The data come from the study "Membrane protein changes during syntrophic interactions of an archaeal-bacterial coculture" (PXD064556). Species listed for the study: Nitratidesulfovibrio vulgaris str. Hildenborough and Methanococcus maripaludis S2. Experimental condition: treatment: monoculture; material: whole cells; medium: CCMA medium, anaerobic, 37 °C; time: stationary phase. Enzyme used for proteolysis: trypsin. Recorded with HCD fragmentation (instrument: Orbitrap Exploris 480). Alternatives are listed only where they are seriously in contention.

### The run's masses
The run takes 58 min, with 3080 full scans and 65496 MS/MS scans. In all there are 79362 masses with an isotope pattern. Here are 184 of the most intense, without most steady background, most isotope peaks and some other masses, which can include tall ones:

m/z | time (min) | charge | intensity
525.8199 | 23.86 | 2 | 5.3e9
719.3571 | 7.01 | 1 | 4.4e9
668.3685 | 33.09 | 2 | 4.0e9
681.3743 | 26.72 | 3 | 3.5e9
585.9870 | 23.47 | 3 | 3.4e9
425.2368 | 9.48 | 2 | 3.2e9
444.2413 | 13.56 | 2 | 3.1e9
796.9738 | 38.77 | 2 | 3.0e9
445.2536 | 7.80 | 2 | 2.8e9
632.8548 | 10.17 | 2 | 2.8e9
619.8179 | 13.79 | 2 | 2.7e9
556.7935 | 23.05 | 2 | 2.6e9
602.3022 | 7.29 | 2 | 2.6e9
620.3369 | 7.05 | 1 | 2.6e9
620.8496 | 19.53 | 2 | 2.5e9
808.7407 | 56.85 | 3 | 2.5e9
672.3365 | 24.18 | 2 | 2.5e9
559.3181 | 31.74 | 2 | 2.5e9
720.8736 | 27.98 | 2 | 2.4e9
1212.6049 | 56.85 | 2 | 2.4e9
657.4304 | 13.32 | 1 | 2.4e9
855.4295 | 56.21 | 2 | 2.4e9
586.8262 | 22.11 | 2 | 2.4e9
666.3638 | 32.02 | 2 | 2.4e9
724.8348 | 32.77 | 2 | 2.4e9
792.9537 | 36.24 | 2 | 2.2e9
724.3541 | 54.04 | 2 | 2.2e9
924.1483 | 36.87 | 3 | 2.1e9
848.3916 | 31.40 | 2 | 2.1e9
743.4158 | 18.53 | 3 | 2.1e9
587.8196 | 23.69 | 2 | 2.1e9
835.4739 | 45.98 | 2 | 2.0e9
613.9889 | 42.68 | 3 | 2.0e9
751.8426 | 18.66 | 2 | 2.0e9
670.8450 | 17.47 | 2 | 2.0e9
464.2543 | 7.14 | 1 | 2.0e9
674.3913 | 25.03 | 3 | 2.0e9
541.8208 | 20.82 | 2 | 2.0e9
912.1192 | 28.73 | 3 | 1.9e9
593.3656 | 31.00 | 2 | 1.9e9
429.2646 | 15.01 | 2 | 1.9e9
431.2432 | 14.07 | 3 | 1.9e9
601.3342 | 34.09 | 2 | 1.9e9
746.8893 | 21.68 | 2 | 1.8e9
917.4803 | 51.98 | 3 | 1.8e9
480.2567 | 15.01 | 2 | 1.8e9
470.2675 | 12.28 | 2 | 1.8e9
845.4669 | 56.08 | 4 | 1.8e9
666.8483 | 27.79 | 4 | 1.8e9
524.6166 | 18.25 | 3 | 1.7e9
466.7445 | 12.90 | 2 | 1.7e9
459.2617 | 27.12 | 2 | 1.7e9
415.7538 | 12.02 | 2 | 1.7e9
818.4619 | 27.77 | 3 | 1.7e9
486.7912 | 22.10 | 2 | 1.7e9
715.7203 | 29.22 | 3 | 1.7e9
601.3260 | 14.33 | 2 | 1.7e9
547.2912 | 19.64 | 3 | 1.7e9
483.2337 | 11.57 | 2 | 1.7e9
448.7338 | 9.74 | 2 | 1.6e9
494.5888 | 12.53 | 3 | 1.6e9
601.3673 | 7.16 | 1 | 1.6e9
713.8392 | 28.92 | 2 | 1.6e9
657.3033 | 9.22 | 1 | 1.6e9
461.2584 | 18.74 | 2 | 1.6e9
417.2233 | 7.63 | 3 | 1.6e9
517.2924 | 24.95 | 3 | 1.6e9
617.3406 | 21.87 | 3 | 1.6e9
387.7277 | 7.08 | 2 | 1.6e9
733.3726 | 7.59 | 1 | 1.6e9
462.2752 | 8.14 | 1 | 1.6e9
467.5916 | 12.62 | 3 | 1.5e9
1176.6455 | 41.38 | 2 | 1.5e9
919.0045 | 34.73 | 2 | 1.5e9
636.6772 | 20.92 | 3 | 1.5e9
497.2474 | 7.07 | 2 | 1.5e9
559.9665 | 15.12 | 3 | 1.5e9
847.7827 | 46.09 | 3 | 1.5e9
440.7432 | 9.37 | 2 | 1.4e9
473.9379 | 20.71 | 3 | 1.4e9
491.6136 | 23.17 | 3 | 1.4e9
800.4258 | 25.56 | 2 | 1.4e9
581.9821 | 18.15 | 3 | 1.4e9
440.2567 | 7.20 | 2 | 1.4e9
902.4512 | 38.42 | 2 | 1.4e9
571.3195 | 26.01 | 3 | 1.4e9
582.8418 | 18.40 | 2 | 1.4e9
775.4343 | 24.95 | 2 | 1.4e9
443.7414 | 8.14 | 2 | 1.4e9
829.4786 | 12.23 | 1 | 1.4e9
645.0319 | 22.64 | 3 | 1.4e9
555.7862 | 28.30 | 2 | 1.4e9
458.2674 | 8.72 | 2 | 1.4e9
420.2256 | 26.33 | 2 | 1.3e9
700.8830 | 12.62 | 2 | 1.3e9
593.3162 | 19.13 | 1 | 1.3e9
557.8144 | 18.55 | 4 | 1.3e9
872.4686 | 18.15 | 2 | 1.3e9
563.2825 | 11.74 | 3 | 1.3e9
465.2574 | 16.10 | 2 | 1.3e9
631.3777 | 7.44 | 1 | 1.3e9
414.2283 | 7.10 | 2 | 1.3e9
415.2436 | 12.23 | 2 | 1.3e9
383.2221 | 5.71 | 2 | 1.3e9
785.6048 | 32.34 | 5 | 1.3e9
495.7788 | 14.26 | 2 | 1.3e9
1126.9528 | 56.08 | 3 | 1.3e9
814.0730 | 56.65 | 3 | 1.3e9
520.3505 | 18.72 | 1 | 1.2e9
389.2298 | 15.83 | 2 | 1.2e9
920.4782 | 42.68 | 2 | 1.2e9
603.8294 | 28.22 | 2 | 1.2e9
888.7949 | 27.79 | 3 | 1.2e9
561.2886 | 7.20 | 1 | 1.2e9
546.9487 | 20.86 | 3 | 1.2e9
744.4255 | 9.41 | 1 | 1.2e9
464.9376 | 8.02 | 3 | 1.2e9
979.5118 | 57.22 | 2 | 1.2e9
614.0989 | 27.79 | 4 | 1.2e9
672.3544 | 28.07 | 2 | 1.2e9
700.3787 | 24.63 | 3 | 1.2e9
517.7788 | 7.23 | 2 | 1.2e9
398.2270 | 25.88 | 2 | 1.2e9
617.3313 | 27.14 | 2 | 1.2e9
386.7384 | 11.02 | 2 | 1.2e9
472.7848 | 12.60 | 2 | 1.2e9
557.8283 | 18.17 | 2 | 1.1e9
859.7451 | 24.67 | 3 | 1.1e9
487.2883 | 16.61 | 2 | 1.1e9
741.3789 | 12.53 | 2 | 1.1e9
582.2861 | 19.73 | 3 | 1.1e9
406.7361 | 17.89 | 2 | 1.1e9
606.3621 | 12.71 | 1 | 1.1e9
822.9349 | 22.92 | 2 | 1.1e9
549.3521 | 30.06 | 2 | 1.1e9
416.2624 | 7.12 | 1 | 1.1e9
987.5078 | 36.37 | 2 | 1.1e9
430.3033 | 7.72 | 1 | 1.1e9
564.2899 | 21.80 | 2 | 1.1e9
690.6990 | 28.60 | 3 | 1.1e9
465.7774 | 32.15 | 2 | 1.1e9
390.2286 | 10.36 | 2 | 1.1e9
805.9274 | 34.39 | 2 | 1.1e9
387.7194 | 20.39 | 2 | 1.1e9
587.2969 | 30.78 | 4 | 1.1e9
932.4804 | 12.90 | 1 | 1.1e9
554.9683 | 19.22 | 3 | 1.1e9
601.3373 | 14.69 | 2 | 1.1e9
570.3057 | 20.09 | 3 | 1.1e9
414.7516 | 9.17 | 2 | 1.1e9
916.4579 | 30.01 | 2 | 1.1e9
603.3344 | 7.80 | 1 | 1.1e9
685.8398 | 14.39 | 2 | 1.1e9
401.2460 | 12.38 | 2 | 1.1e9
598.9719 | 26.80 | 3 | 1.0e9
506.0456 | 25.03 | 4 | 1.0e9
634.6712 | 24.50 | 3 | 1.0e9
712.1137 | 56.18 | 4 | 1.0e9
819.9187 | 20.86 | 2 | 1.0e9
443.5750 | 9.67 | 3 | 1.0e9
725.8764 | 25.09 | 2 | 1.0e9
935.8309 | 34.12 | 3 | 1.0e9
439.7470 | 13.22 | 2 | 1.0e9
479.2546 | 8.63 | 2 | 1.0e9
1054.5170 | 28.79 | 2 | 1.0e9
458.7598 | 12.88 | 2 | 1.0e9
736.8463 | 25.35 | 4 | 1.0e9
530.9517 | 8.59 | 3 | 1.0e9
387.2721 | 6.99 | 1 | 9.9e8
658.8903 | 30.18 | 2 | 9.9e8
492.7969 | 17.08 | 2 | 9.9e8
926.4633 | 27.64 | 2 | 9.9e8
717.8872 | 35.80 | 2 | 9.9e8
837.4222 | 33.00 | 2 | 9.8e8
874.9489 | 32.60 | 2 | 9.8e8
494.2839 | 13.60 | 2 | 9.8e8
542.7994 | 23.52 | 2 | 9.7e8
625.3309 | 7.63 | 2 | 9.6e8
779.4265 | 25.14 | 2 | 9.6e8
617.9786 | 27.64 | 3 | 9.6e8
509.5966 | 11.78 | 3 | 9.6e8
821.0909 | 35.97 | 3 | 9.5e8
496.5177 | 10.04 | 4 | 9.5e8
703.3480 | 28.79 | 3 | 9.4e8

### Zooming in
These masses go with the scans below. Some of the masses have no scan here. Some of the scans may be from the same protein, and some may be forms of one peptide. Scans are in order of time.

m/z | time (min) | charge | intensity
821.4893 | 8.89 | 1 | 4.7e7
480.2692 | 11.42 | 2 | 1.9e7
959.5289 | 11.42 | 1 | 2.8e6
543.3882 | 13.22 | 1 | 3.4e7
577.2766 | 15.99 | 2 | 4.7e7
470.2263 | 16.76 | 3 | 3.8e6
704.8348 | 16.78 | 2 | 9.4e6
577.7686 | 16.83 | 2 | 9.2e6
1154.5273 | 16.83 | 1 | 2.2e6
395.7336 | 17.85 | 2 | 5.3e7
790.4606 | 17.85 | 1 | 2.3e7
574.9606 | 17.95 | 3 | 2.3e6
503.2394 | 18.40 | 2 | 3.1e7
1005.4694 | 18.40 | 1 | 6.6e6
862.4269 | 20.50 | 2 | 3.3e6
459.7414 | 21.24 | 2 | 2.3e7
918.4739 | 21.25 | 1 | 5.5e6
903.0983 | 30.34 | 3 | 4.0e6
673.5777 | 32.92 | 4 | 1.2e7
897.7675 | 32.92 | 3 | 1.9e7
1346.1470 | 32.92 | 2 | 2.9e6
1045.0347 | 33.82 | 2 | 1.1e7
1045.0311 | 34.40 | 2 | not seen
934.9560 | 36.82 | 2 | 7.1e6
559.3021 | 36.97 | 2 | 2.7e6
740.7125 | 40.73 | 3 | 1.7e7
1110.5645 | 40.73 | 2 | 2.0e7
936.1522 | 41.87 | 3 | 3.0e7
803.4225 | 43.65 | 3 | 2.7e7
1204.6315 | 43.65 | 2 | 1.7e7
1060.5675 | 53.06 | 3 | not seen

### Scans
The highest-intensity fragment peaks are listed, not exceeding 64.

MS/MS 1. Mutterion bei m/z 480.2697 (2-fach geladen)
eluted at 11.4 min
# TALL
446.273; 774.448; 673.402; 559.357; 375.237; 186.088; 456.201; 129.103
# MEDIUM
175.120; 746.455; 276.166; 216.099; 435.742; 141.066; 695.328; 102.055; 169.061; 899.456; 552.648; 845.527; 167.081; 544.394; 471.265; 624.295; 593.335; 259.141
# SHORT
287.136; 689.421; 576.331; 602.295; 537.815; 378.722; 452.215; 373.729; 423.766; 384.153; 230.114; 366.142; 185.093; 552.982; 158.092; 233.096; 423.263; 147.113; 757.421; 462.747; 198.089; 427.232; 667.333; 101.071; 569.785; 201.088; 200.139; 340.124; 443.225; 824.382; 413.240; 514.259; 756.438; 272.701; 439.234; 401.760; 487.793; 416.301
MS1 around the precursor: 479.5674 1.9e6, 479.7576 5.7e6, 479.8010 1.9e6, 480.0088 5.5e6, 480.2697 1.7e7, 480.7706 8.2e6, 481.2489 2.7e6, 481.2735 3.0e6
Peak identities:
- 175.120: y1 +R
- 276.166: y2 +T
- 375.237: y3 +V
- 446.273: y4 +A
- 559.357: y5 +L
- 673.402: y6 +N
- 774.448: y7 +T
- 186.088: b2 +AN
- 287.136: b3 +T
- 514.259: b5 +NL
- 756.438: y7-H2O
- 757.421: y7-NH3
- 378.722: y7-H2O²⁺
- 435.742: y8-H2O²⁺
- 169.061: b2-NH3
- 384.153: b4-NH3
- 158.092: a2
- 259.141: a3
- 471.265: p-H2O²⁺
- 198.089: internal NT-H2O
- 216.099: internal NT
- 443.225: internal NTNL
Best match: ANTNLAVTR
ID confidence: 99%
Source protein: Diaminopimelate decarboxylase (lysA, Q6LXZ3)
Likely interfering peptide: EMGRPAAETQVSDKIKR (4+, m/z 479.76): y3 416.301, y4 544.394, y6 746.455, y7 845.527

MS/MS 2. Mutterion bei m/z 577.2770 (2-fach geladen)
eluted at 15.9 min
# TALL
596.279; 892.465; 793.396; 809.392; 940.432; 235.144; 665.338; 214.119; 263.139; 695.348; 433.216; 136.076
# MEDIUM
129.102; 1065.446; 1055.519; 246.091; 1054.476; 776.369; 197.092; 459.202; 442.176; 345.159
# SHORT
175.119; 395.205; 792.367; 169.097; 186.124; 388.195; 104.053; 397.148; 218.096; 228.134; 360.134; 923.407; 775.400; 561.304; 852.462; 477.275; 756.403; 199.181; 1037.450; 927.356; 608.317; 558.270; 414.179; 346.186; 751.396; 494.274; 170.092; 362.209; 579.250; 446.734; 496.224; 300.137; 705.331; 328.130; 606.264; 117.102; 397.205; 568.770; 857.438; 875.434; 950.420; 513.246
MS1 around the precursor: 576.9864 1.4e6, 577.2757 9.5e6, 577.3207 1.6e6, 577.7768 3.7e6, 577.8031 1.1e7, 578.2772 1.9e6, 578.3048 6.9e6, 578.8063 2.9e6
Peak identities:
- 175.119: y1 +R
- 346.186: y3 +NG
- 433.216: y4 +S
- 596.279: y5 +Y
- 695.348: y6 +V
- 809.392: y7 +N
- 940.432: y8 +M
- 1054.476: y9 +N
- 214.119: b2 +VN
- 345.159: b3 +M
- 459.202: b4 +N
- 558.270: b5 +V
- 579.250: y5-NH3
- 792.367: y7-NH3
- 923.407: y8-NH3
- 1037.450: y9-NH3
- 197.092: b2-NH3
- 328.130: b3-NH3
- 442.176: b4-NH3
- 186.124: a2
- 218.096: internal NM-CO
- 246.091: internal NM
- 360.134: internal NMN
- 104.053: immonium M
- 136.076: immonium Y
Best match: VNMNVYSNGR
ID confidence: 99%
Source protein: Glutamyl-tRNA(Gln) amidotransferase subunit D (gatD, P61400)
Likely interfering peptide: VYVQGNVGYR (2+, m/z 577.80): b2 263.139, b3 362.209, y3 395.205, y4 494.274, y5 608.317, y6 665.338, y7 793.396, y8 892.465

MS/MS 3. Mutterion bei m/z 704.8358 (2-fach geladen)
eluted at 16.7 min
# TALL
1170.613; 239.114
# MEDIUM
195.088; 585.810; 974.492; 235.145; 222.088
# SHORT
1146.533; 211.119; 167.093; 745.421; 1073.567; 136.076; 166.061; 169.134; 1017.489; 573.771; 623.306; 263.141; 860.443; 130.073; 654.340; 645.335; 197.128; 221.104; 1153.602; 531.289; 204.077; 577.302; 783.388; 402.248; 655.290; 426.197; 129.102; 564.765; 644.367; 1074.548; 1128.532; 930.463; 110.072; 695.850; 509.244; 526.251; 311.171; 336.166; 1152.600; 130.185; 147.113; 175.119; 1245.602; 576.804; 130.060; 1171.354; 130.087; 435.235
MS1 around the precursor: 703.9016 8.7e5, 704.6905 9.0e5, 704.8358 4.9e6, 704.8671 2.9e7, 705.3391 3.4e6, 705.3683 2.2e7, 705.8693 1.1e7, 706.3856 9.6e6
Peak identities:
- 147.113: y1 +K
- 526.251: y4 +YSE
- 655.290: y5 +E
- 783.388: y6 +K
- 930.463: y7 +F
- 1017.489: y8 +S
- 509.244: y8²⁺
- 1146.533: y9 +E
- 573.771: y9²⁺
- 1245.602: y10 +V
- 623.306: y10²⁺
- 263.141: b2 +YV
- 129.102: y1-H2O
- 130.087: y1-NH3
- 1128.532: y9-H2O
- 564.765: y9-H2O²⁺
- 235.145: a2
- 136.076: immonium Y
Best match: YVESFKEYSEK
ID confidence: 99%
Source protein: Diaminopimelate decarboxylase (lysA, Q6LXZ3)
Likely interfering peptide: THPVNDTIENLR (2+, m/z 704.87): y1 175.119, b2 239.114, b3 336.166, y3 402.248, b4 435.235, y4 531.289, y6 745.421, y7 860.443, y8 974.492, y10 1170.613

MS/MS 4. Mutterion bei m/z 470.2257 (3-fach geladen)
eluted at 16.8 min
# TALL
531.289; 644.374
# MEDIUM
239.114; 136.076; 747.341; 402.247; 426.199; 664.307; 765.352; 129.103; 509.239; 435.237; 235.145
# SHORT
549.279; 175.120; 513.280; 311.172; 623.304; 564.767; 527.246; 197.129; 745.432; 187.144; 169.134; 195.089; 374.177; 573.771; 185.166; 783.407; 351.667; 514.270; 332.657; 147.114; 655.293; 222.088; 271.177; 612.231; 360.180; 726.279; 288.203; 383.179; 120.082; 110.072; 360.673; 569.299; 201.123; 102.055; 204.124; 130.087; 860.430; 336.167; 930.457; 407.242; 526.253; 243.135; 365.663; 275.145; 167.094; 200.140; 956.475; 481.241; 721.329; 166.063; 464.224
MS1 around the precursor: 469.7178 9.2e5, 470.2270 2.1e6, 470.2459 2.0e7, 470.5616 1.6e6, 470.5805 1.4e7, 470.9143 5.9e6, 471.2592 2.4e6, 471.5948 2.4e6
The same neutral mass as scan 3, at another charge and at about the same time. Recurring here: scan 3's y1, y4, y5, y7, y9²⁺ and y10²⁺.
Peak identities:
- 147.114: y1 +K
- 526.253: y4 +YSE
- 655.293: y5 +E
- 930.457: y7 +FK
- 573.771: y9²⁺ +ES
- 623.304: y10²⁺ +V
- 129.103: y1-H2O
- 130.087: y1-NH3
- 564.767: y9-H2O²⁺
- 374.177: b3-H2O
- 235.145: a2
- 464.224: p-H2O³⁺
- 102.055: immonium E
- 120.082: immonium F
- 136.076: immonium Y
Best match: YVESFKEYSEK
ID confidence: 99%
Source protein: Diaminopimelate decarboxylase (lysA, Q6LXZ3)
Likely interfering peptide: THPVNDTIENLR (3+, m/z 470.25): y1 175.120, b2 239.114, y2 288.203, b3 336.167, y3 402.247, b4 435.237, y4 531.289, b5 549.279, y5 644.374, b6 664.307, b7 765.352

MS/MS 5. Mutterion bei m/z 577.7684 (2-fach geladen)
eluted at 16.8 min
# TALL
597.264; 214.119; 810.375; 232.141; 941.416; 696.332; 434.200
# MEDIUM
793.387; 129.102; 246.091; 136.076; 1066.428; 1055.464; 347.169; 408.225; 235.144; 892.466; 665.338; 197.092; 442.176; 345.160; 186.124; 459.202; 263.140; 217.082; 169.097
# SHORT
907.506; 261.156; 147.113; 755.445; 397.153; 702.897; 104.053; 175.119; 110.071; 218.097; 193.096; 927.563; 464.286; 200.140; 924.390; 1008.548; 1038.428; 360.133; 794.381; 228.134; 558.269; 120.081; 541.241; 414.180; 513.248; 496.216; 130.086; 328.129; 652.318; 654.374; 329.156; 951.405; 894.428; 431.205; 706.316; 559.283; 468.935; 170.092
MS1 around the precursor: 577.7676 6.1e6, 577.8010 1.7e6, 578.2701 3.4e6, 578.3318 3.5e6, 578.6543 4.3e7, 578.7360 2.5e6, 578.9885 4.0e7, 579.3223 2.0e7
Against scan 2, the neutral mass is about 0.98 Da heavier. The peaks in common include that scan's b2, b3, b4, b5 and y1. Shifted by that mass: scan 2's y3 to 347.169, y4 to 434.200, y5 to 597.264, y6 to 696.332, y7 to 810.375.
Peak identities:
- 175.119: y1 +R
- 232.141: y2 +G
- 347.169: y3 +N[Deamidated]
- 434.200: y4 +S
- 597.264: y5 +Y
- 696.332: y6 +V
- 810.375: y7 +N
- 941.416: y8 +M
- 1055.464: y9 +N
- 214.119: b2 +VN
- 345.160: b3 +M
- 459.202: b4 +N
- 558.269: b5 +V
- 329.156: y3-H2O
- 924.390: y8-NH3
- 1038.428: y9-NH3
- 197.092: b2-NH3
- 328.129: b3-NH3
- 442.176: b4-NH3
- 541.241: b5-NH3
- 186.124: a2
- 431.205: a4
- 218.097: internal NM-CO
- 235.144: internal VY-CO
- 246.091: internal NM
- 263.140: internal VY
- 360.133: internal NMN
- 104.053: immonium M
- 136.076: immonium Y
Best match: VNMNVYSN[Deamidated]GR
ID confidence: 99%
Source protein: Glutamyl-tRNA(Gln) amidotransferase subunit D (gatD, P61400)

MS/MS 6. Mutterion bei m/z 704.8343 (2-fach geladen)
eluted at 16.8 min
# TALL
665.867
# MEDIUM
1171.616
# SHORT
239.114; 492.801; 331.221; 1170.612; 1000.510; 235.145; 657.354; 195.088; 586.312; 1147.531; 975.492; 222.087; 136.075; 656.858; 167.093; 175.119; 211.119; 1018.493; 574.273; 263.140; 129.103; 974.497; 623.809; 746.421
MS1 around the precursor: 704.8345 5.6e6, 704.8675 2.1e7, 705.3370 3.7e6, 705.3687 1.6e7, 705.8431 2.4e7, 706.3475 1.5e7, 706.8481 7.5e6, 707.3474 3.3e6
Peak identities:
- 263.140: b2 +YV
- 129.103: y1-H2O
- 235.145: a2
- 136.075: immonium Y
Best match: YVESFKEYSEK
ID confidence: 60%
Source protein: Diaminopimelate decarboxylase (lysA, Q6LXZ3), if the peptide is right

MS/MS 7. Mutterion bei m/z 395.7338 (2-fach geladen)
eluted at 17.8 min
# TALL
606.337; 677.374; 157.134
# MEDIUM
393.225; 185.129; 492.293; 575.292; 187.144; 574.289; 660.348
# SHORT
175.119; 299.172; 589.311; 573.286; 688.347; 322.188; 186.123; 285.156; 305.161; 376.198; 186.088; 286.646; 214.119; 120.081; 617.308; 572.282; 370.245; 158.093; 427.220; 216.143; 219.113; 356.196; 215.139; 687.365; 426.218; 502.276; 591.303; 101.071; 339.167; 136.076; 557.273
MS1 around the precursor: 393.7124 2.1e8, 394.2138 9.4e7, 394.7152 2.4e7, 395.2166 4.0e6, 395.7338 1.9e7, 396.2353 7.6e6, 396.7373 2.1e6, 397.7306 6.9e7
Peak identities:
- 175.119: y1 +R
- 322.188: y2 +F
- 393.225: y3 +A
- 492.293: y4 +V
- 606.337: y5 +N
- 677.374: y6 +A
- 185.129: b2 +IA
- 299.172: b3 +N
- 158.093: y1-NH3
- 305.161: y2-NH3
- 376.198: y3-NH3
- 589.311: y5-NH3
- 660.348: y6-NH3
- 157.134: a2
- 186.088: internal AN
- 186.123: internal NV-CO
- 214.119: internal NV
- 219.113: internal AF
- 285.156: internal ANV
- 356.196: internal ANVA
- 120.081: immonium F
Best match: IANVAFR
ID confidence: 99%
Source protein: Diaminopimelate decarboxylase (lysA, Q6LXZ3)

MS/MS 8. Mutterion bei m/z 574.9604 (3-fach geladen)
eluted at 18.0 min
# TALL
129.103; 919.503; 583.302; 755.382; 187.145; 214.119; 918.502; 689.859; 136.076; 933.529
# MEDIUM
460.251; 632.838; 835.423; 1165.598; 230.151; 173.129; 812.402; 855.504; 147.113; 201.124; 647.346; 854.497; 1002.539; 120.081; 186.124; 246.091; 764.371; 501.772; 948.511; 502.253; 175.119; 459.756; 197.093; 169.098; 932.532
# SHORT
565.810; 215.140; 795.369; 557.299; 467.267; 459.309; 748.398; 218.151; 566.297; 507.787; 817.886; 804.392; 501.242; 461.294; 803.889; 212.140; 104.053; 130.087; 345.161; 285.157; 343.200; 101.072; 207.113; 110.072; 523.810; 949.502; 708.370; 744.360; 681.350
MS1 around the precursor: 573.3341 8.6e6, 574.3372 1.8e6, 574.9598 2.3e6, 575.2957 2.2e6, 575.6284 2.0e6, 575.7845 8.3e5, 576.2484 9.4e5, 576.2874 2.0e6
Relative to scan 2, this peptide measures about 569.32 Da heavier. The peaks in common include scan 2's b2 and b3. Moved by the same mass: scan 2's y4 to 1002.539 (y9 here), y5 to 1165.598 (y10 here).
Peak identities:
- 147.113: y1 +K
- 218.151: y2 +A
- 230.151: y4²⁺ +LQ
- 1002.539: y9
- 501.772: y9²⁺
- 1165.598: y10 +Y
- 583.302: y10²⁺
- 632.838: y11²⁺ +V
- 689.859: y12²⁺ +N
- 755.382: y13²⁺ +M
- 812.402: y14²⁺ +N
- 214.119: b2 +VN
- 345.161: b3 +M
- 129.103: y1-H2O
- 130.087: y1-NH3
- 201.124: y2-NH3
- 681.350: y12-NH3²⁺
- 803.889: y14-NH3²⁺
- 197.093: b2-NH3
- 744.360: b13-H2O²⁺
- 186.124: a2
- 101.072: immonium Q
- 104.053: immonium M
- 136.076: immonium Y
- 804.392: y14-NH3²⁺ iso1
Best match: VNMNVYSNGRELQAK
ID confidence: 99%
Source protein: Glutamyl-tRNA(Gln) amidotransferase subunit D (gatD, P61400)

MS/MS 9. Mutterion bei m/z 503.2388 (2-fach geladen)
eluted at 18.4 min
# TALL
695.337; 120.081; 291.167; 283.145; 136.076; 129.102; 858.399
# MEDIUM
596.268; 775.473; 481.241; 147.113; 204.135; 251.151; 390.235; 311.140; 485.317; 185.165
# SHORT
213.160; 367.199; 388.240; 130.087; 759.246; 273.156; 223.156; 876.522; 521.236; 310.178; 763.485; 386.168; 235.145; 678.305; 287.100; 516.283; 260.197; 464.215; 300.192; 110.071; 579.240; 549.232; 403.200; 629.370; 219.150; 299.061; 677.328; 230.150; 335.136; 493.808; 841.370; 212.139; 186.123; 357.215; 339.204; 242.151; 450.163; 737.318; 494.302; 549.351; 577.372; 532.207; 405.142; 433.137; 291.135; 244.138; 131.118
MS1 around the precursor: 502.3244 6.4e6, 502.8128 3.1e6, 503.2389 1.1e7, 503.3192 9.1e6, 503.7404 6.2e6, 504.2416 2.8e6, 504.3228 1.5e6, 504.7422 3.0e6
Peak identities:
- 147.113: y1 +K
- 310.178: y2 +Y
- 367.199: y3 +G
- 481.241: y4 +N
- 596.268: y5 +D
- 695.337: y6 +V
- 858.399: y7 +Y
- 311.140: b2 +FY
- 129.102: y1-H2O
- 130.087: y1-NH3
- 464.215: y4-NH3
- 579.240: y5-NH3
- 677.328: y6-H2O
- 678.305: y6-NH3
- 841.370: y7-NH3
- 283.145: a2
- 287.100: internal DNG
- 335.136: internal NGY
- 386.168: internal VDNG
- 450.163: internal DNGY
- 120.081: immonium F
- 136.076: immonium Y
Best match: FYVDNGYK
ID confidence: 99%
Source protein: Glutamyl-tRNA(Gln) amidotransferase subunit D (gatD, P61400)

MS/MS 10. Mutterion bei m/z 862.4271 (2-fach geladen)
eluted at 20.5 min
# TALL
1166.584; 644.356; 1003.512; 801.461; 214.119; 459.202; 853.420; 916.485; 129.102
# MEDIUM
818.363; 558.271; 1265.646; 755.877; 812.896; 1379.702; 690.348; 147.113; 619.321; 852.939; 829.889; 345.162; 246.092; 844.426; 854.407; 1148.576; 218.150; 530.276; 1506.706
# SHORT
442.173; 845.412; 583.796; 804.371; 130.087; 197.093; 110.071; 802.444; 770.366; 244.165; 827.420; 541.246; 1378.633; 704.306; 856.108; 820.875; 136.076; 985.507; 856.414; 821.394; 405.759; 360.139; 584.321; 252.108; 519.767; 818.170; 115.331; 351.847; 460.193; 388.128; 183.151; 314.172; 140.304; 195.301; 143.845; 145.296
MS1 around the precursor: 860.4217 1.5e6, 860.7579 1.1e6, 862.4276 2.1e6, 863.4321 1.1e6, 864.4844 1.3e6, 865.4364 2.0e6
Relative to scan 8, this peptide measures about 0.98 Da heavier. The peaks in common include that scan's b2, b3, y1 and y2. Moved by the same mass, divided by the ion's charge: scan 8's y9 to 1003.512, y10 to 1166.584, y10²⁺ to 583.796, y12²⁺ to 690.348, y13²⁺ to 755.877.
Peak identities:
- 147.113: y1 +K
- 218.150: y2 +A
- 801.461: y7
- 916.485: y8 +N[Deamidated]
- 1003.512: y9 +S
- 1166.584: y10 +Y
- 583.796: y10²⁺
- 1265.646: y11 +V
- 1379.702: y12 +N
- 690.348: y12²⁺
- 755.877: y13²⁺ +M
- 812.896: y14²⁺ +N
- 214.119: b2 +VN
- 345.162: b3 +M
- 459.202: b4 +N
- 558.271: b5 +V
- 1378.633: b12
- 1506.706: b13 +Q
- 129.102: y1-H2O
- 130.087: y1-NH3
- 985.507: y9-H2O
- 1148.576: y10-H2O
- 804.371: y14-NH3²⁺
- 197.093: b2-NH3
- 442.173: b4-NH3
- 541.246: b5-NH3
- 704.306: b6-NH3
- 530.276: a5
- 853.420: p-H2O²⁺
- 246.092: internal NM
- 136.076: immonium Y
Best match: VNMNVYSN[Deamidated]GRELQAK
ID confidence: 98%
Source protein: Glutamyl-tRNA(Gln) amidotransferase subunit D (gatD, P61400)

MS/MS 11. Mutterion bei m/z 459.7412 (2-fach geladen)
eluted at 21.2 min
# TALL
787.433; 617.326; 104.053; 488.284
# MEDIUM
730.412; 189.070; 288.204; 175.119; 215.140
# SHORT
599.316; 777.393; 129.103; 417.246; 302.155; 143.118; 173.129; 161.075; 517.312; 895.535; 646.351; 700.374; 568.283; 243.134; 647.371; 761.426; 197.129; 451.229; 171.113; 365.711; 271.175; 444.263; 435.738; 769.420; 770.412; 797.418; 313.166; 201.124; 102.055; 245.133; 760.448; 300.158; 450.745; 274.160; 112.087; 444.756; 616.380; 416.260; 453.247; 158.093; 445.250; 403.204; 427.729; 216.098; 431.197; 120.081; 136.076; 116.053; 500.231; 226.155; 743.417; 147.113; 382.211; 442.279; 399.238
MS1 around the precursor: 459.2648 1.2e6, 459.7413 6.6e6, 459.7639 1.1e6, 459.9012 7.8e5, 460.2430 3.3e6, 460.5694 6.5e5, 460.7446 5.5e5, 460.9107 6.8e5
Peak identities:
- 175.119: y1 +R
- 288.204: y2 +I
- 417.246: y3 +E
- 488.284: y4 +A
- 617.326: y5 +E
- 730.412: y6 +I
- 365.711: y6²⁺
- 787.433: y7 +G
- 189.070: b2 +MG
- 302.155: b3 +I
- 431.197: b4 +E
- 158.093: y1-NH3
- 271.175: y2-NH3
- 399.238: y3-H2O
- 599.316: y5-H2O
- 300.158: y5-H2O²⁺
- 769.420: y7-H2O
- 770.412: y7-NH3
- 161.075: a2
- 274.160: a3
- 403.204: a4
- 451.229: p-NH3²⁺
- 143.118: internal GI-CO
- 171.113: internal GI
- 215.140: internal IE-CO
- 243.134: internal IE
- 102.055: immonium E
- 104.053: immonium M
- 112.087: immonium R-NH3
Best match: MGIEAEIR
ID confidence: 99%
Source protein: Diaminopimelate decarboxylase (lysA, Q6LXZ3)

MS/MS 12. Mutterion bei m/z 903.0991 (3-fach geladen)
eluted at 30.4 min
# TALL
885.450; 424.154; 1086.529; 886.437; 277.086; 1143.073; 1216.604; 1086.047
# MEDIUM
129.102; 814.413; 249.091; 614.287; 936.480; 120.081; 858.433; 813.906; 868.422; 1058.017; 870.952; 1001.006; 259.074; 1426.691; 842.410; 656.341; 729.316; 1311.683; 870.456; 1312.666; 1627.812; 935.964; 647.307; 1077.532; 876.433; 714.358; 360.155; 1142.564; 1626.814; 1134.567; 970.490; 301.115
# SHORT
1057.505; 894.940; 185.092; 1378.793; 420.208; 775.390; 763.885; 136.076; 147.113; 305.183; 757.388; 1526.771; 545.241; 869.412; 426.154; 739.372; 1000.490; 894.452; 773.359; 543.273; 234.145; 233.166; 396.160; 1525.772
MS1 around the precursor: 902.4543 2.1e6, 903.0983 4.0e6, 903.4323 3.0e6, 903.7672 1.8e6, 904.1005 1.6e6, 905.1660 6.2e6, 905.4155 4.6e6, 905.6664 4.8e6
Peak identities:
- 147.113: y1 +K
- 234.145: y2 +S
- 305.183: y3 +A
- 420.208: y4 +D
- 614.287: y6 +GH
- 729.316: y7 +D
- 842.410: y8 +I
- 970.490: y9 +K
- 1311.683: y13
- 656.341: y13²⁺
- 1426.691: y14 +D
- 1525.772: y15 +V
- 1626.814: y16 +T
- 813.906: y16²⁺
- 870.456: y17²⁺ +I
- 935.964: y18²⁺ +M
- 1000.490: y19²⁺ +E
- 1057.505: y20²⁺ +N
- 1142.564: y22²⁺ +LG
- 277.086: b2 +M[Oxidation]E
- 424.154: b3 +F
- 129.102: y1-H2O
- 259.074: b2-H2O
- 360.155: b3-CH4SO
- 249.091: a2
- 396.160: a3
- 301.115: internal GNE
- 120.081: immonium F
- 814.413: y16²⁺ iso1
- 870.952: y17²⁺ iso1
- 1526.771: y15 iso1
- 1627.812: y16 iso1
Best match: M[Oxidation]EFLGNEMITVDGGNLKIDGHDASK
ID confidence: 99%
Source protein: Diaminopimelate decarboxylase (lysA, Q6LXZ3)

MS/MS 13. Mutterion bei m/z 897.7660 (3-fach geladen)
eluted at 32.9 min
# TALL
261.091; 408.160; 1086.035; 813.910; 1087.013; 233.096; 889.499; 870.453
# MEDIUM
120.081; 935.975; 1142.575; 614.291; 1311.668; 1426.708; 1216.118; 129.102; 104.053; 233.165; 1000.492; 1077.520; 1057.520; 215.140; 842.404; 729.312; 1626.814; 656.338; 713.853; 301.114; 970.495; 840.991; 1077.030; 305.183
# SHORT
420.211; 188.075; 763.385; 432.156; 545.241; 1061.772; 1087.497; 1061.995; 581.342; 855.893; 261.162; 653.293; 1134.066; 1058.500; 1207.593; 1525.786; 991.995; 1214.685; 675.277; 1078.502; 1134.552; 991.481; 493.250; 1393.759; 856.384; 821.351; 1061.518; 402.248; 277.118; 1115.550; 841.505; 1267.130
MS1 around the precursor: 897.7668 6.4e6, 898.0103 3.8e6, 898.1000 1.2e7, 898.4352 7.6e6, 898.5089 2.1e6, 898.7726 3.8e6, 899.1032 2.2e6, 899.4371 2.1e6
Compared with scan 12, the neutral mass is about 16.00 Da lighter. The peaks in common include that scan's y14, y16, y16²⁺, y17²⁺, y18²⁺, y19²⁺, y20²⁺ and y22²⁺. Moved by the same mass: scan 12's b2 to 261.091, b3 to 408.160.
Peak identities:
- 305.183: y3 +ASK
- 420.211: y4 +D
- 614.291: y6 +GH
- 729.312: y7 +D
- 842.404: y8 +I
- 970.495: y9 +K
- 1311.668: y13
- 656.338: y13²⁺
- 1426.708: y14 +D
- 713.853: y14²⁺
- 763.385: y15²⁺ +V
- 1626.814: y16 +T
- 813.910: y16²⁺
- 870.453: y17²⁺ +I
- 935.975: y18²⁺ +M
- 1000.492: y19²⁺ +E
- 1057.520: y20²⁺ +N
- 1086.035: y21²⁺ +G
- 1142.575: y22²⁺ +L
- 1216.118: y23²⁺ +F
- 261.091: b2 +ME
- 408.160: b3 +F
- 821.351: b7
- 129.102: y1-H2O
- 991.481: y19-H2O²⁺
- 1077.030: y21-H2O²⁺
- 1077.520: y21-NH3²⁺
- 1134.066: y22-NH3²⁺
- 1207.593: y23-NH3²⁺
- 675.277: b6-NH3
- 233.096: a2
- 215.140: internal IT
- 233.165: internal FL-CO
- 261.162: internal FL
- 277.118: internal EF
- 301.114: internal GNE
- 432.156: internal GNEM
- 104.053: immonium M
- 120.081: immonium F
Best match: MEFLGNEMITVDGGNLKIDGHDASK
ID confidence: 99%
Source protein: Diaminopimelate decarboxylase (lysA, Q6LXZ3)

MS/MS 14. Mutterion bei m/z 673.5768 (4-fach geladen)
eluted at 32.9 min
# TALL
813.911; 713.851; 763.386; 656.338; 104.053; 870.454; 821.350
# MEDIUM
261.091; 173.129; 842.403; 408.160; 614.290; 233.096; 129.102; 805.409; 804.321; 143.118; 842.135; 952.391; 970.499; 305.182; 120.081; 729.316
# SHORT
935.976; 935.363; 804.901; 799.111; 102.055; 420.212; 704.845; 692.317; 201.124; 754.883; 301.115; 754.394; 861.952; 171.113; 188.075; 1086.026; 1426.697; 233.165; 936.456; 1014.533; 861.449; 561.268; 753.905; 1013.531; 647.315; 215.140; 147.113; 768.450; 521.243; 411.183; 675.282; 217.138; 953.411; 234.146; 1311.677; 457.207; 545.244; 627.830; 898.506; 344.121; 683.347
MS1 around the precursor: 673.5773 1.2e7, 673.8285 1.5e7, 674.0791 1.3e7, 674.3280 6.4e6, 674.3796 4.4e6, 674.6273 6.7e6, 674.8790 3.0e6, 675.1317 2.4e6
Same neutral mass as scan 13, in a different charge state and at about the same time. Shared peaks include scan 13's y13²⁺, y14, y14²⁺, y15²⁺, y16²⁺, y17²⁺, y18²⁺ and y21²⁺.
Peak identities:
- 147.113: y1 +K
- 234.146: y2 +S
- 305.182: y3 +A
- 420.212: y4 +D
- 614.290: y6 +GH
- 729.316: y7 +D
- 842.403: y8 +I
- 970.499: y9 +K
- 627.830: y12²⁺ +GNL
- 1311.677: y13 +G
- 656.338: y13²⁺
- 1426.697: y14 +D
- 713.851: y14²⁺
- 763.386: y15²⁺ +V
- 813.911: y16²⁺ +T
- 870.454: y17²⁺ +I
- 935.976: y18²⁺ +M
- 1086.026: y21²⁺ +GNE
- 261.091: b2 +ME
- 408.160: b3 +F
- 521.243: b4 +L
- 821.350: b7 +GNE
- 952.391: b8 +M
- 129.102: y1-H2O
- 704.845: y14-H2O²⁺
- 804.901: y16-H2O²⁺
- 861.449: y17-H2O²⁺
- 675.282: b6-NH3
- 804.321: b7-NH3
- 935.363: b8-NH3
- 233.096: a2
- 143.118: internal LG-CO
- 171.113: internal LG
- 173.129: internal TV-CO
- 201.124: internal TV
- 215.140: internal IT
- 301.115: internal GNE
- 344.121: internal DGGN
- 102.055: immonium E
- 104.053: immonium M
- 120.081: immonium F
- 805.409: y16-H2O²⁺ iso1
- 861.952: y17-H2O²⁺ iso1
Best match: MEFLGNEMITVDGGNLKIDGHDASK
ID confidence: 99%
Source protein: Diaminopimelate decarboxylase (lysA, Q6LXZ3)

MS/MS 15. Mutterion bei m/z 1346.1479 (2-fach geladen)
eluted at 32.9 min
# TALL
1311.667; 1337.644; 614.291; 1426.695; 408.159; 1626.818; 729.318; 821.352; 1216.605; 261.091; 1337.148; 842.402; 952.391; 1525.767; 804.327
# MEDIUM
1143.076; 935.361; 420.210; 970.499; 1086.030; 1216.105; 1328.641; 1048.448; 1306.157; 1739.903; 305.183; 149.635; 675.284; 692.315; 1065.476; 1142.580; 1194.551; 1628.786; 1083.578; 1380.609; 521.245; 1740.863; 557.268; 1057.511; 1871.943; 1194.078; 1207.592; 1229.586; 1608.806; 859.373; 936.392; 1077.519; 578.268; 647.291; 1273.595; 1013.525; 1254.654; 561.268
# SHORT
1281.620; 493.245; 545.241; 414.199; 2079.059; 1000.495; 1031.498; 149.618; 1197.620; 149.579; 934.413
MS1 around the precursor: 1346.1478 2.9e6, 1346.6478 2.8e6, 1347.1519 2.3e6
The same neutral mass as scan 14, at another charge and at about the same time. Recurring here: that scan's y4, y6, y7, y8, y9, y13, y14 and y21²⁺.
Peak identities:
- 305.183: y3 +ASK
- 420.210: y4 +D
- 557.268: y5 +H
- 614.291: y6 +G
- 729.318: y7 +D
- 842.402: y8 +I
- 970.499: y9 +K
- 1083.578: y10 +L
- 1197.620: y11 +N
- 1254.654: y12 +G
- 1311.667: y13 +G
- 1426.695: y14 +D
- 1525.767: y15 +V
- 1626.818: y16 +T
- 1739.903: y17 +I
- 1000.495: y19²⁺ +EM
- 1057.511: y20²⁺ +N
- 1086.030: y21²⁺ +G
- 1142.580: y22²⁺ +L
- 1216.105: y23²⁺ +F
- 261.091: b2 +ME
- 408.159: b3 +F
- 521.245: b4 +L
- 578.268: b5 +G
- 692.315: b6 +N
- 821.352: b7 +E
- 952.391: b8 +M
- 1065.476: b9 +I
- 1380.609: b12 +TVD
- 1229.586: b23²⁺
- 1608.806: y16-H2O
- 1077.519: y21-NH3²⁺
- 1207.592: y23-NH3²⁺
- 675.284: b6-NH3
- 804.327: b7-NH3
- 935.361: b8-NH3
- 1048.448: b9-NH3
- 1337.148: p-H2O²⁺
- 1337.644: p-NH3²⁺
- 414.199: internal LGNE
- 1143.076: y22²⁺ iso1
- 1216.605: y23²⁺ iso1
Best match: MEFLGNEMITVDGGNLKIDGHDASK
ID confidence: 99%
Source protein: Diaminopimelate decarboxylase (lysA, Q6LXZ3)

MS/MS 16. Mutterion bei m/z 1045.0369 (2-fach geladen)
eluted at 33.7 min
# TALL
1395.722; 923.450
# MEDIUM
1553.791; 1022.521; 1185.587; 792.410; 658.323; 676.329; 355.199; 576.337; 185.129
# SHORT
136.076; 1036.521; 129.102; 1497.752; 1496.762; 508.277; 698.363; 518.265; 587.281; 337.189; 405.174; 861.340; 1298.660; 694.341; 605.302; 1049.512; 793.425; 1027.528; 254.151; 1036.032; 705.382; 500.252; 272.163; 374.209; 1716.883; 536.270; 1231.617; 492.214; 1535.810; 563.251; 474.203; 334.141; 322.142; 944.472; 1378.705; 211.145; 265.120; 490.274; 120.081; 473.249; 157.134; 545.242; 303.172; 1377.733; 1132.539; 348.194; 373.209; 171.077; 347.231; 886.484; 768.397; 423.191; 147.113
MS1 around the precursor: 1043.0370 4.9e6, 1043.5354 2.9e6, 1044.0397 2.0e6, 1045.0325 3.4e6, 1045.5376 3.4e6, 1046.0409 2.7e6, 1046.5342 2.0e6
Peak identities:
- 147.113: y1 +K
- 347.231: y3 +TV
- 576.337: y5 +TQ
- 705.382: y6 +E
- 792.410: y7 +S
- 923.450: y8 +M
- 1022.521: y9 +V
- 1185.587: y10 +Y
- 1298.660: y11 +L
- 1395.722: y12 +P
- 698.363: y12²⁺
- 1496.762: y13 +T
- 1553.791: y14 +G
- 185.129: b2 +LA
- 272.163: b3 +S
- 373.209: b4 +T
- 536.270: b5 +Y
- 694.341: b7 +GT
- 129.102: y1-H2O
- 1378.705: y12-NH3
- 768.397: y14-H2O²⁺
- 254.151: b3-H2O
- 355.199: b4-H2O
- 518.265: b5-H2O
- 676.329: b7-H2O
- 157.134: a2
- 508.277: a5
- 1036.032: p-H2O²⁺
- 1036.521: p-NH3²⁺
- 211.145: internal PL
- 265.120: internal TY
- 322.142: internal TYG
- 374.209: internal PLY
- 423.191: internal ASTY
- 136.076: immonium Y
- 1497.752: y13 iso1
Best match: LASTYGTPLYVMSETQTVK
ID confidence: 99%
Source protein: Diaminopimelate decarboxylase (lysA, Q6LXZ3)

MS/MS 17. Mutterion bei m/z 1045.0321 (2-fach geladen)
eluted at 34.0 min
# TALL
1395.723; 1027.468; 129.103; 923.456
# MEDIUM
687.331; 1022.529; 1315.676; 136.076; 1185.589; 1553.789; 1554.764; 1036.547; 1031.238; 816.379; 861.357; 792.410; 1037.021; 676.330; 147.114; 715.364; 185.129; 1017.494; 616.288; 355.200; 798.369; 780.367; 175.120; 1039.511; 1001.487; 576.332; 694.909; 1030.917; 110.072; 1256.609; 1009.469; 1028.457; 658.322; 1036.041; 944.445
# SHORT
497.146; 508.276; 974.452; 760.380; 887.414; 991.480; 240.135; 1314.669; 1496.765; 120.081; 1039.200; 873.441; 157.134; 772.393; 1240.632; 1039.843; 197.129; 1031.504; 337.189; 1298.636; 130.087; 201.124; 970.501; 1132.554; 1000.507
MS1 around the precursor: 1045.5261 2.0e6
The same precursor as scan 16 and at about the same time. The peaks in common include that scan's y5, y7, y8, y9, y10, y12, y13 and y14.
Peak identities:
- 147.114: y1 +K
- 576.332: y5
- 792.410: y7 +SE
- 923.456: y8 +M
- 1022.529: y9 +V
- 1185.589: y10 +Y
- 1395.723: y12 +PL
- 1496.765: y13 +T
- 1553.789: y14 +G
- 185.129: b2 +LA
- 129.103: y1-H2O
- 130.087: y1-NH3
- 944.445: y17-NH3²⁺
- 355.200: b4-H2O
- 676.330: b7-H2O
- 157.134: a2
- 1036.041: p-H2O²⁺
- 136.076: immonium Y
- 1036.547: p-H2O²⁺ iso1
Best match: LASTYGTPLYVMSETQTVK
ID confidence: 99%
Source protein: Diaminopimelate decarboxylase (lysA, Q6LXZ3)

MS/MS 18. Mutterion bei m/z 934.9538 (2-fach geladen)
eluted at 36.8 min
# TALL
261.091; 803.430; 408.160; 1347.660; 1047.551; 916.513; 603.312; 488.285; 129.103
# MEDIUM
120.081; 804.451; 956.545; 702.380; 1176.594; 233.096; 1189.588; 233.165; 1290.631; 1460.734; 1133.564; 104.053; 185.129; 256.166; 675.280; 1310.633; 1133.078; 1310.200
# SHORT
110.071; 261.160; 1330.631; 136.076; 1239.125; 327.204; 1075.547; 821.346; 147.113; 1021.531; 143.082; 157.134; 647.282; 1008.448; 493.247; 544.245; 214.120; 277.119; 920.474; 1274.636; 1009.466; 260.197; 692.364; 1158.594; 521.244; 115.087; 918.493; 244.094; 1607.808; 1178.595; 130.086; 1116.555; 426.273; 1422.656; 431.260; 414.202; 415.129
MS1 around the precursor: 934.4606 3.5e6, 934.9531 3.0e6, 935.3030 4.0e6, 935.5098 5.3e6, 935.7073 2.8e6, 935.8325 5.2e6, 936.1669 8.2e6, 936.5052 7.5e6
Peak identities:
- 147.113: y1 +K
- 260.197: y2 +L
- 431.260: y4 +GN
- 488.285: y5 +G
- 603.312: y6 +D
- 702.380: y7 +V
- 803.430: y8 +T
- 916.513: y9 +I
- 1047.551: y10 +M
- 1176.594: y11 +E
- 1290.631: y12 +N
- 1347.660: y13 +G
- 1460.734: y14 +L
- 1607.808: y15 +F
- 261.091: b2 +ME
- 408.160: b3 +F
- 521.244: b4 +L
- 821.346: b7 +GNE
- 129.103: y1-H2O
- 130.086: y1-NH3
- 1158.594: y11-H2O
- 1330.631: y13-NH3
- 675.280: b6-NH3
- 233.096: a2
- 493.247: a4
- 233.165: internal FL-CO
- 244.094: internal NE
- 261.160: internal FL
- 277.119: internal EF
- 414.202: internal LGNE
- 104.053: immonium M
- 120.081: immonium F
Best match: MEFLGNEMITVDGGNLK with an M+1 precursor
ID confidence: 99%
Source protein: Diaminopimelate decarboxylase (lysA, Q6LXZ3)

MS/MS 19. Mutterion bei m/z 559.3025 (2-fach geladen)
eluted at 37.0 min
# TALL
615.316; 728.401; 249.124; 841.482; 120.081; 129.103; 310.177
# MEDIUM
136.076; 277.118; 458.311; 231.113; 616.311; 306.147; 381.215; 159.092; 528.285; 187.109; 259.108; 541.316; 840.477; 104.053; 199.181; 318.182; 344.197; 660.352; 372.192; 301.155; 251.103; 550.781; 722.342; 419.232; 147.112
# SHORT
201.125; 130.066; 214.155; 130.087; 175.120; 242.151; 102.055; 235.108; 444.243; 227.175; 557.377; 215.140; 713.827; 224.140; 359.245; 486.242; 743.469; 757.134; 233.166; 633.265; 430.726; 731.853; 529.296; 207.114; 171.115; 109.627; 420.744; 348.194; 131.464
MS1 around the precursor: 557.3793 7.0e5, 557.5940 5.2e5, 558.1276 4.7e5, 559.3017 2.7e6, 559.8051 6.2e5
Peak identities:
- 147.112: y1 +K
- 310.177: y2 +Y
- 381.215: y3 +A
- 528.285: y4 +F
- 615.316: y5 +S
- 728.401: y6 +I
- 841.482: y7 +I
- 277.118: b2 +EF
- 129.103: y1-H2O
- 130.087: y1-NH3
- 259.108: b2-H2O
- 372.192: b3-H2O
- 102.055: a1
- 249.124: a2
- 550.781: p-NH3²⁺
- 199.181: internal II-CO
- 201.125: internal IS
- 207.114: internal SF-CO
- 227.175: internal II
- 235.108: internal SF
- 306.147: internal SFA
- 348.194: internal ISF
- 419.232: internal ISFA
- 120.081: immonium F
- 136.076: immonium Y
Best match: EFIISFAYK
ID confidence: 99%
Source protein: Diaminopimelate decarboxylase (lysA, Q6LXZ3)

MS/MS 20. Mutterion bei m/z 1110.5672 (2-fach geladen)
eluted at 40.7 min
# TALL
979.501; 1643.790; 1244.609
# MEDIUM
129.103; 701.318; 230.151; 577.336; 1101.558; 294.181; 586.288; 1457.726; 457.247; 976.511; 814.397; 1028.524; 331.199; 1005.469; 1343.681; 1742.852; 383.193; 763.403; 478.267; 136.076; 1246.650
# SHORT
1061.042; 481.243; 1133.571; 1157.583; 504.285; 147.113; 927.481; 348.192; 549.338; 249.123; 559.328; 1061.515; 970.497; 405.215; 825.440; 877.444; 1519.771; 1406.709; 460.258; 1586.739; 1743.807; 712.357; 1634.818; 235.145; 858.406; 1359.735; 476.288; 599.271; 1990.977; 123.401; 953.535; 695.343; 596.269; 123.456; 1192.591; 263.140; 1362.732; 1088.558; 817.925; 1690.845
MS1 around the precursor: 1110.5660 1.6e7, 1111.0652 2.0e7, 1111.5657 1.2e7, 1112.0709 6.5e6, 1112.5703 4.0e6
Compared with scan 9, the neutral mass is about 1214.66 Da heavier. Shared peaks include that scan's y1, y4, y5, y6 and y7.
Peak identities:
- 147.113: y1 +K
- 481.243: y4 +NGY
- 596.269: y5 +D
- 695.343: y6 +V
- 858.406: y7 +Y
- 1005.469: y8 +F
- 1133.571: y9 +K
- 1246.650: y10 +L
- 1359.735: y11 +I
- 1690.845: y14 +DSE
- 979.501: y17²⁺ +PGI
- 1061.042: y18²⁺ +Y
- 263.140: b2 +VY
- 1362.732: b12
- 763.403: b13²⁺ +Y
- 927.481: b16²⁺ +VDN
- 129.103: y1-H2O
- 970.497: y17-H2O²⁺
- 1028.524: b18-H2O²⁺
- 235.145: a2
- 1101.558: p-H2O²⁺
- 383.193: internal PGID
- 599.271: internal PGIDSE
- 136.076: immonium Y
Best match: VYPGIDSEILKFYVDNGYK
ID confidence: 99%
Source protein: Glutamyl-tRNA(Gln) amidotransferase subunit D (gatD, P61400)

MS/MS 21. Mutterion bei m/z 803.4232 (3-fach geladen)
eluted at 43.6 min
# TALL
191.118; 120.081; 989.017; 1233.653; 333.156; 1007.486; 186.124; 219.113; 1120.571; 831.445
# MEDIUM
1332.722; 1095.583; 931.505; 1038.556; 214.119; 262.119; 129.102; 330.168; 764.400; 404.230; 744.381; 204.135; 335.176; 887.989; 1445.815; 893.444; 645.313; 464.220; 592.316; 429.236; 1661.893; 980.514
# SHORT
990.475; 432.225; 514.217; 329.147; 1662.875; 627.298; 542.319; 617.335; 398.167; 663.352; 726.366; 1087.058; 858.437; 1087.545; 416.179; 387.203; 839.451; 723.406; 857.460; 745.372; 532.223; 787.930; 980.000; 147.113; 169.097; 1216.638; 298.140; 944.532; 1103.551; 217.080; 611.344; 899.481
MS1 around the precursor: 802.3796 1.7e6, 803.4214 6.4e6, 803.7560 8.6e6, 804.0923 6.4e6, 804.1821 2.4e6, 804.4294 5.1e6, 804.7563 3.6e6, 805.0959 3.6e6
Peak identities:
- 147.113: y1 +K
- 204.135: y2 +G
- 335.176: y3 +M
- 464.220: y4 +E
- 592.316: y5 +K
- 663.352: y6 +A
- 764.400: y7 +T
- 893.444: y8 +E
- 1007.486: y9 +N
- 1120.571: y10 +I
- 1233.653: y11 +L
- 617.335: y11²⁺
- 1332.722: y12 +V
- 1445.815: y13 +L
- 723.406: y13²⁺
- 787.930: y14²⁺ +E
- 1661.893: y15 +S
- 831.445: y15²⁺
- 887.989: y16²⁺ +I
- 931.505: y17²⁺ +S
- 989.017: y18²⁺ +D
- 1038.556: y19²⁺ +V
- 1095.583: y20²⁺ +N
- 219.113: b2 +AF
- 333.156: b3 +N
- 432.225: b4 +V
- 129.102: y1-H2O
- 186.124: y2-H2O
- 1103.551: y10-NH3
- 1216.638: y11-NH3
- 1087.058: y20-NH3²⁺
- 191.118: a2
- 404.230: a4
- 214.119: internal NV
- 262.119: internal FN
- 329.147: internal NVD
- 330.168: internal ISE
- 416.179: internal NVDS
- 429.236: internal SELV
- 120.081: immonium F
Best match: AFNVDSISELVLINETAKEMGK
ID confidence: 99%
Source protein: Diaminopimelate decarboxylase (lysA, Q6LXZ3)

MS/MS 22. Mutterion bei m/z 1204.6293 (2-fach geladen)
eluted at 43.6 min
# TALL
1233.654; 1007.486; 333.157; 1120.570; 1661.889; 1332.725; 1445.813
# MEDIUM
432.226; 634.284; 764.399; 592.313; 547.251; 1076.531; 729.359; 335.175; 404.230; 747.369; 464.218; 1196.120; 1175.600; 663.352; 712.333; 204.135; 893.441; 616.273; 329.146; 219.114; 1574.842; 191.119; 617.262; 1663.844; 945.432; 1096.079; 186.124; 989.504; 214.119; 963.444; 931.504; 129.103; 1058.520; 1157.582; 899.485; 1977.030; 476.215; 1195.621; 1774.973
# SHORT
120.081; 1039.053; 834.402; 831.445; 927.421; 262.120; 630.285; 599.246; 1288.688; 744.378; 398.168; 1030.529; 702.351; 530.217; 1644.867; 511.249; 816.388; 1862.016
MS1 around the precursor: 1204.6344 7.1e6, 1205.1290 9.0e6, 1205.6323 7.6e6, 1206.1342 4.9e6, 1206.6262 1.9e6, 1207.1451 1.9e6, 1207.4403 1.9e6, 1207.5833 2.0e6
The same neutral mass as scan 21, in a different charge state and at about the same time. Shared peaks include scan 21's y9, y10, y11, y12, y13, y15, y15²⁺ and y17²⁺.
Peak identities:
- 204.135: y2 +GK
- 335.175: y3 +M
- 464.218: y4 +E
- 592.313: y5 +K
- 663.352: y6 +A
- 764.399: y7 +T
- 893.441: y8 +E
- 1007.486: y9 +N
- 1120.570: y10 +I
- 1233.654: y11 +L
- 1332.725: y12 +V
- 1445.813: y13 +L
- 1574.842: y14 +E
- 1661.889: y15 +S
- 831.445: y15²⁺
- 1774.973: y16 +I
- 1862.016: y17 +S
- 931.504: y17²⁺
- 1977.030: y18 +D
- 219.114: b2 +AF
- 333.157: b3 +N
- 432.226: b4 +V
- 547.251: b5 +D
- 634.284: b6 +S
- 747.369: b7 +I
- 834.402: b8 +S
- 963.444: b9 +E
- 1076.531: b10 +L
- 1175.600: b11 +V
- 1288.688: b12 +L
- 1644.867: b15 +INE
- 129.103: y1-H2O
- 186.124: y2-H2O
- 616.273: b6-H2O
- 617.262: b6-NH3
- 729.359: b7-H2O
- 816.388: b8-H2O
- 945.432: b9-H2O
- 1058.520: b10-H2O
- 1157.582: b11-H2O
- 191.119: a2
- 404.230: a4
- 1195.621: p-H2O²⁺
- 1196.120: p-NH3²⁺
- 214.119: internal NV
- 262.120: internal FN
- 329.146: internal NVD
- 476.215: internal FNVD
- 120.081: immonium F
Best match: AFNVDSISELVLINETAKEMGK
ID confidence: 99%
Source protein: Diaminopimelate decarboxylase (lysA, Q6LXZ3)

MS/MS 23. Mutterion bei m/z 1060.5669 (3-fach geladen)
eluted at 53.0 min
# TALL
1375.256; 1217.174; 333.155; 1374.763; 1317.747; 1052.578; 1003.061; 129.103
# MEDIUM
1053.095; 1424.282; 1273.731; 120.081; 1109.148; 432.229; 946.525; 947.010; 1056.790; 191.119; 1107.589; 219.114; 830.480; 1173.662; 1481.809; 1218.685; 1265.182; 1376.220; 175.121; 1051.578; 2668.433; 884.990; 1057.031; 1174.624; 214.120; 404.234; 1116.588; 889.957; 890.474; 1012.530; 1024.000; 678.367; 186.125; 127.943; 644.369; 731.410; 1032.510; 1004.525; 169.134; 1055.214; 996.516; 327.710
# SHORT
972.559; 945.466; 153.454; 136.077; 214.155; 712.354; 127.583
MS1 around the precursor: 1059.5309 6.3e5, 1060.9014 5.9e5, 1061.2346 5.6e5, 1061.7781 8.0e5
Compared with scan 21, this peptide measures about 771.43 Da heavier. The peaks in common include scan 21's b2, b3 and b4. Shifted by that mass, divided by the ion's charge: that scan's y11²⁺ to 1003.061 (y18²⁺ here), y14²⁺ to 1173.662 (y21²⁺ here), y15²⁺ to 1217.174 (y22²⁺ here), y16²⁺ to 1273.731 (y23²⁺ here), y18²⁺ to 1374.763 (y25²⁺ here).
Peak identities:
- 175.121: y1 +R
- 889.957: y16²⁺
- 946.525: y17²⁺ +I
- 1003.061: y18²⁺ +L
- 1052.578: y19²⁺ +V
- 1109.148: y20²⁺ +L
- 1173.662: y21²⁺ +E
- 1217.174: y22²⁺ +S
- 1273.731: y23²⁺ +I
- 1374.763: y25²⁺ +DS
- 1424.282: y26²⁺ +V
- 219.114: b2 +AF
- 333.155: b3 +N
- 432.229: b4 +V
- 1265.182: y23-NH3²⁺
- 191.119: a2
- 404.234: a4
- 120.081: immonium F
- 1375.256: y25²⁺ iso1
Best match: AFNVDSISELVLINETAKEMGKIANVAFR
ID confidence: 90%
Source protein: Diaminopimelate decarboxylase (lysA, Q6LXZ3)

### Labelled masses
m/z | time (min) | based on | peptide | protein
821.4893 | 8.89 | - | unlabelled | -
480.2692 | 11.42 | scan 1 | ANTNLAVTR | lysA
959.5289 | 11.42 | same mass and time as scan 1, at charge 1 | ANTNLAVTR | lysA
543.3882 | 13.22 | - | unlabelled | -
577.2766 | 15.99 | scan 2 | VNMNVYSNGR | gatD
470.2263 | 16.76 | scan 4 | YVESFKEYSEK | lysA
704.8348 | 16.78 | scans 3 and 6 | YVESFKEYSEK | lysA
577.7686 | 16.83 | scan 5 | VNMNVYSN[Deamidated]GR | gatD
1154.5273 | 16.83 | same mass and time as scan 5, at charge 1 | VNMNVYSN[Deamidated]GR | gatD
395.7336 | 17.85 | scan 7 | IANVAFR | lysA
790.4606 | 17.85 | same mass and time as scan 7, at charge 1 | IANVAFR | lysA
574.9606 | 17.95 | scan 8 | VNMNVYSNGRELQAK | gatD
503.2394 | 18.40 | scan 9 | FYVDNGYK | gatD
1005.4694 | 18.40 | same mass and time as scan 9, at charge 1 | FYVDNGYK | gatD
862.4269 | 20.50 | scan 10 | VNMNVYSN[Deamidated]GRELQAK | gatD
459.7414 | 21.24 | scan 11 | MGIEAEIR | lysA
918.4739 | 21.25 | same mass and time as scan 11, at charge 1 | MGIEAEIR | lysA
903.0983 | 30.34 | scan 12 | M[Oxidation]EFLGNEMITVDGGNLKIDGHDASK | lysA
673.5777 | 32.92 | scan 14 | MEFLGNEMITVDGGNLKIDGHDASK | lysA
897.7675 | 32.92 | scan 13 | MEFLGNEMITVDGGNLKIDGHDASK | lysA
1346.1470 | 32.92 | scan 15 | MEFLGNEMITVDGGNLKIDGHDASK | lysA
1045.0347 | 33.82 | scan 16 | LASTYGTPLYVMSETQTVK | lysA
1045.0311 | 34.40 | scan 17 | LASTYGTPLYVMSETQTVK | lysA
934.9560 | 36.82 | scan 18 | MEFLGNEMITVDGGNLK with an M+1 precursor | lysA
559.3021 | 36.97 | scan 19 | EFIISFAYK | lysA
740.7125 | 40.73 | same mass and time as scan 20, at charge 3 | VYPGIDSEILKFYVDNGYK | gatD
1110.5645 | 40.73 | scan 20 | VYPGIDSEILKFYVDNGYK | gatD
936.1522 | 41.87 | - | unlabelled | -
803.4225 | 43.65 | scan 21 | AFNVDSISELVLINETAKEMGK | lysA
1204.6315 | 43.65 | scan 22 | AFNVDSISELVLINETAKEMGK | lysA
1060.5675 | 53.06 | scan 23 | AFNVDSISELVLINETAKEMGKIANVAFR | lysA

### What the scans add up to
- Scans 1, 3, 4, 7, 11, 12, 13, 14, 15, 16, 17, 18, 19, 21, 22 and 23: 10 peptides of Diaminopimelate decarboxylase (lysA, Q6LXZ3). These scans cover residues 1-44, 49-59, 63-80 and 124-160 of its 436 residues. Scan 6 may belong here too.
- Scans 2, 5, 8, 9, 10 and 20: 4 peptides of Glutamyl-tRNA(Gln) amidotransferase subunit D (gatD, P61400). These scans cover residues 296-314 and 355-369 of its 418 residues.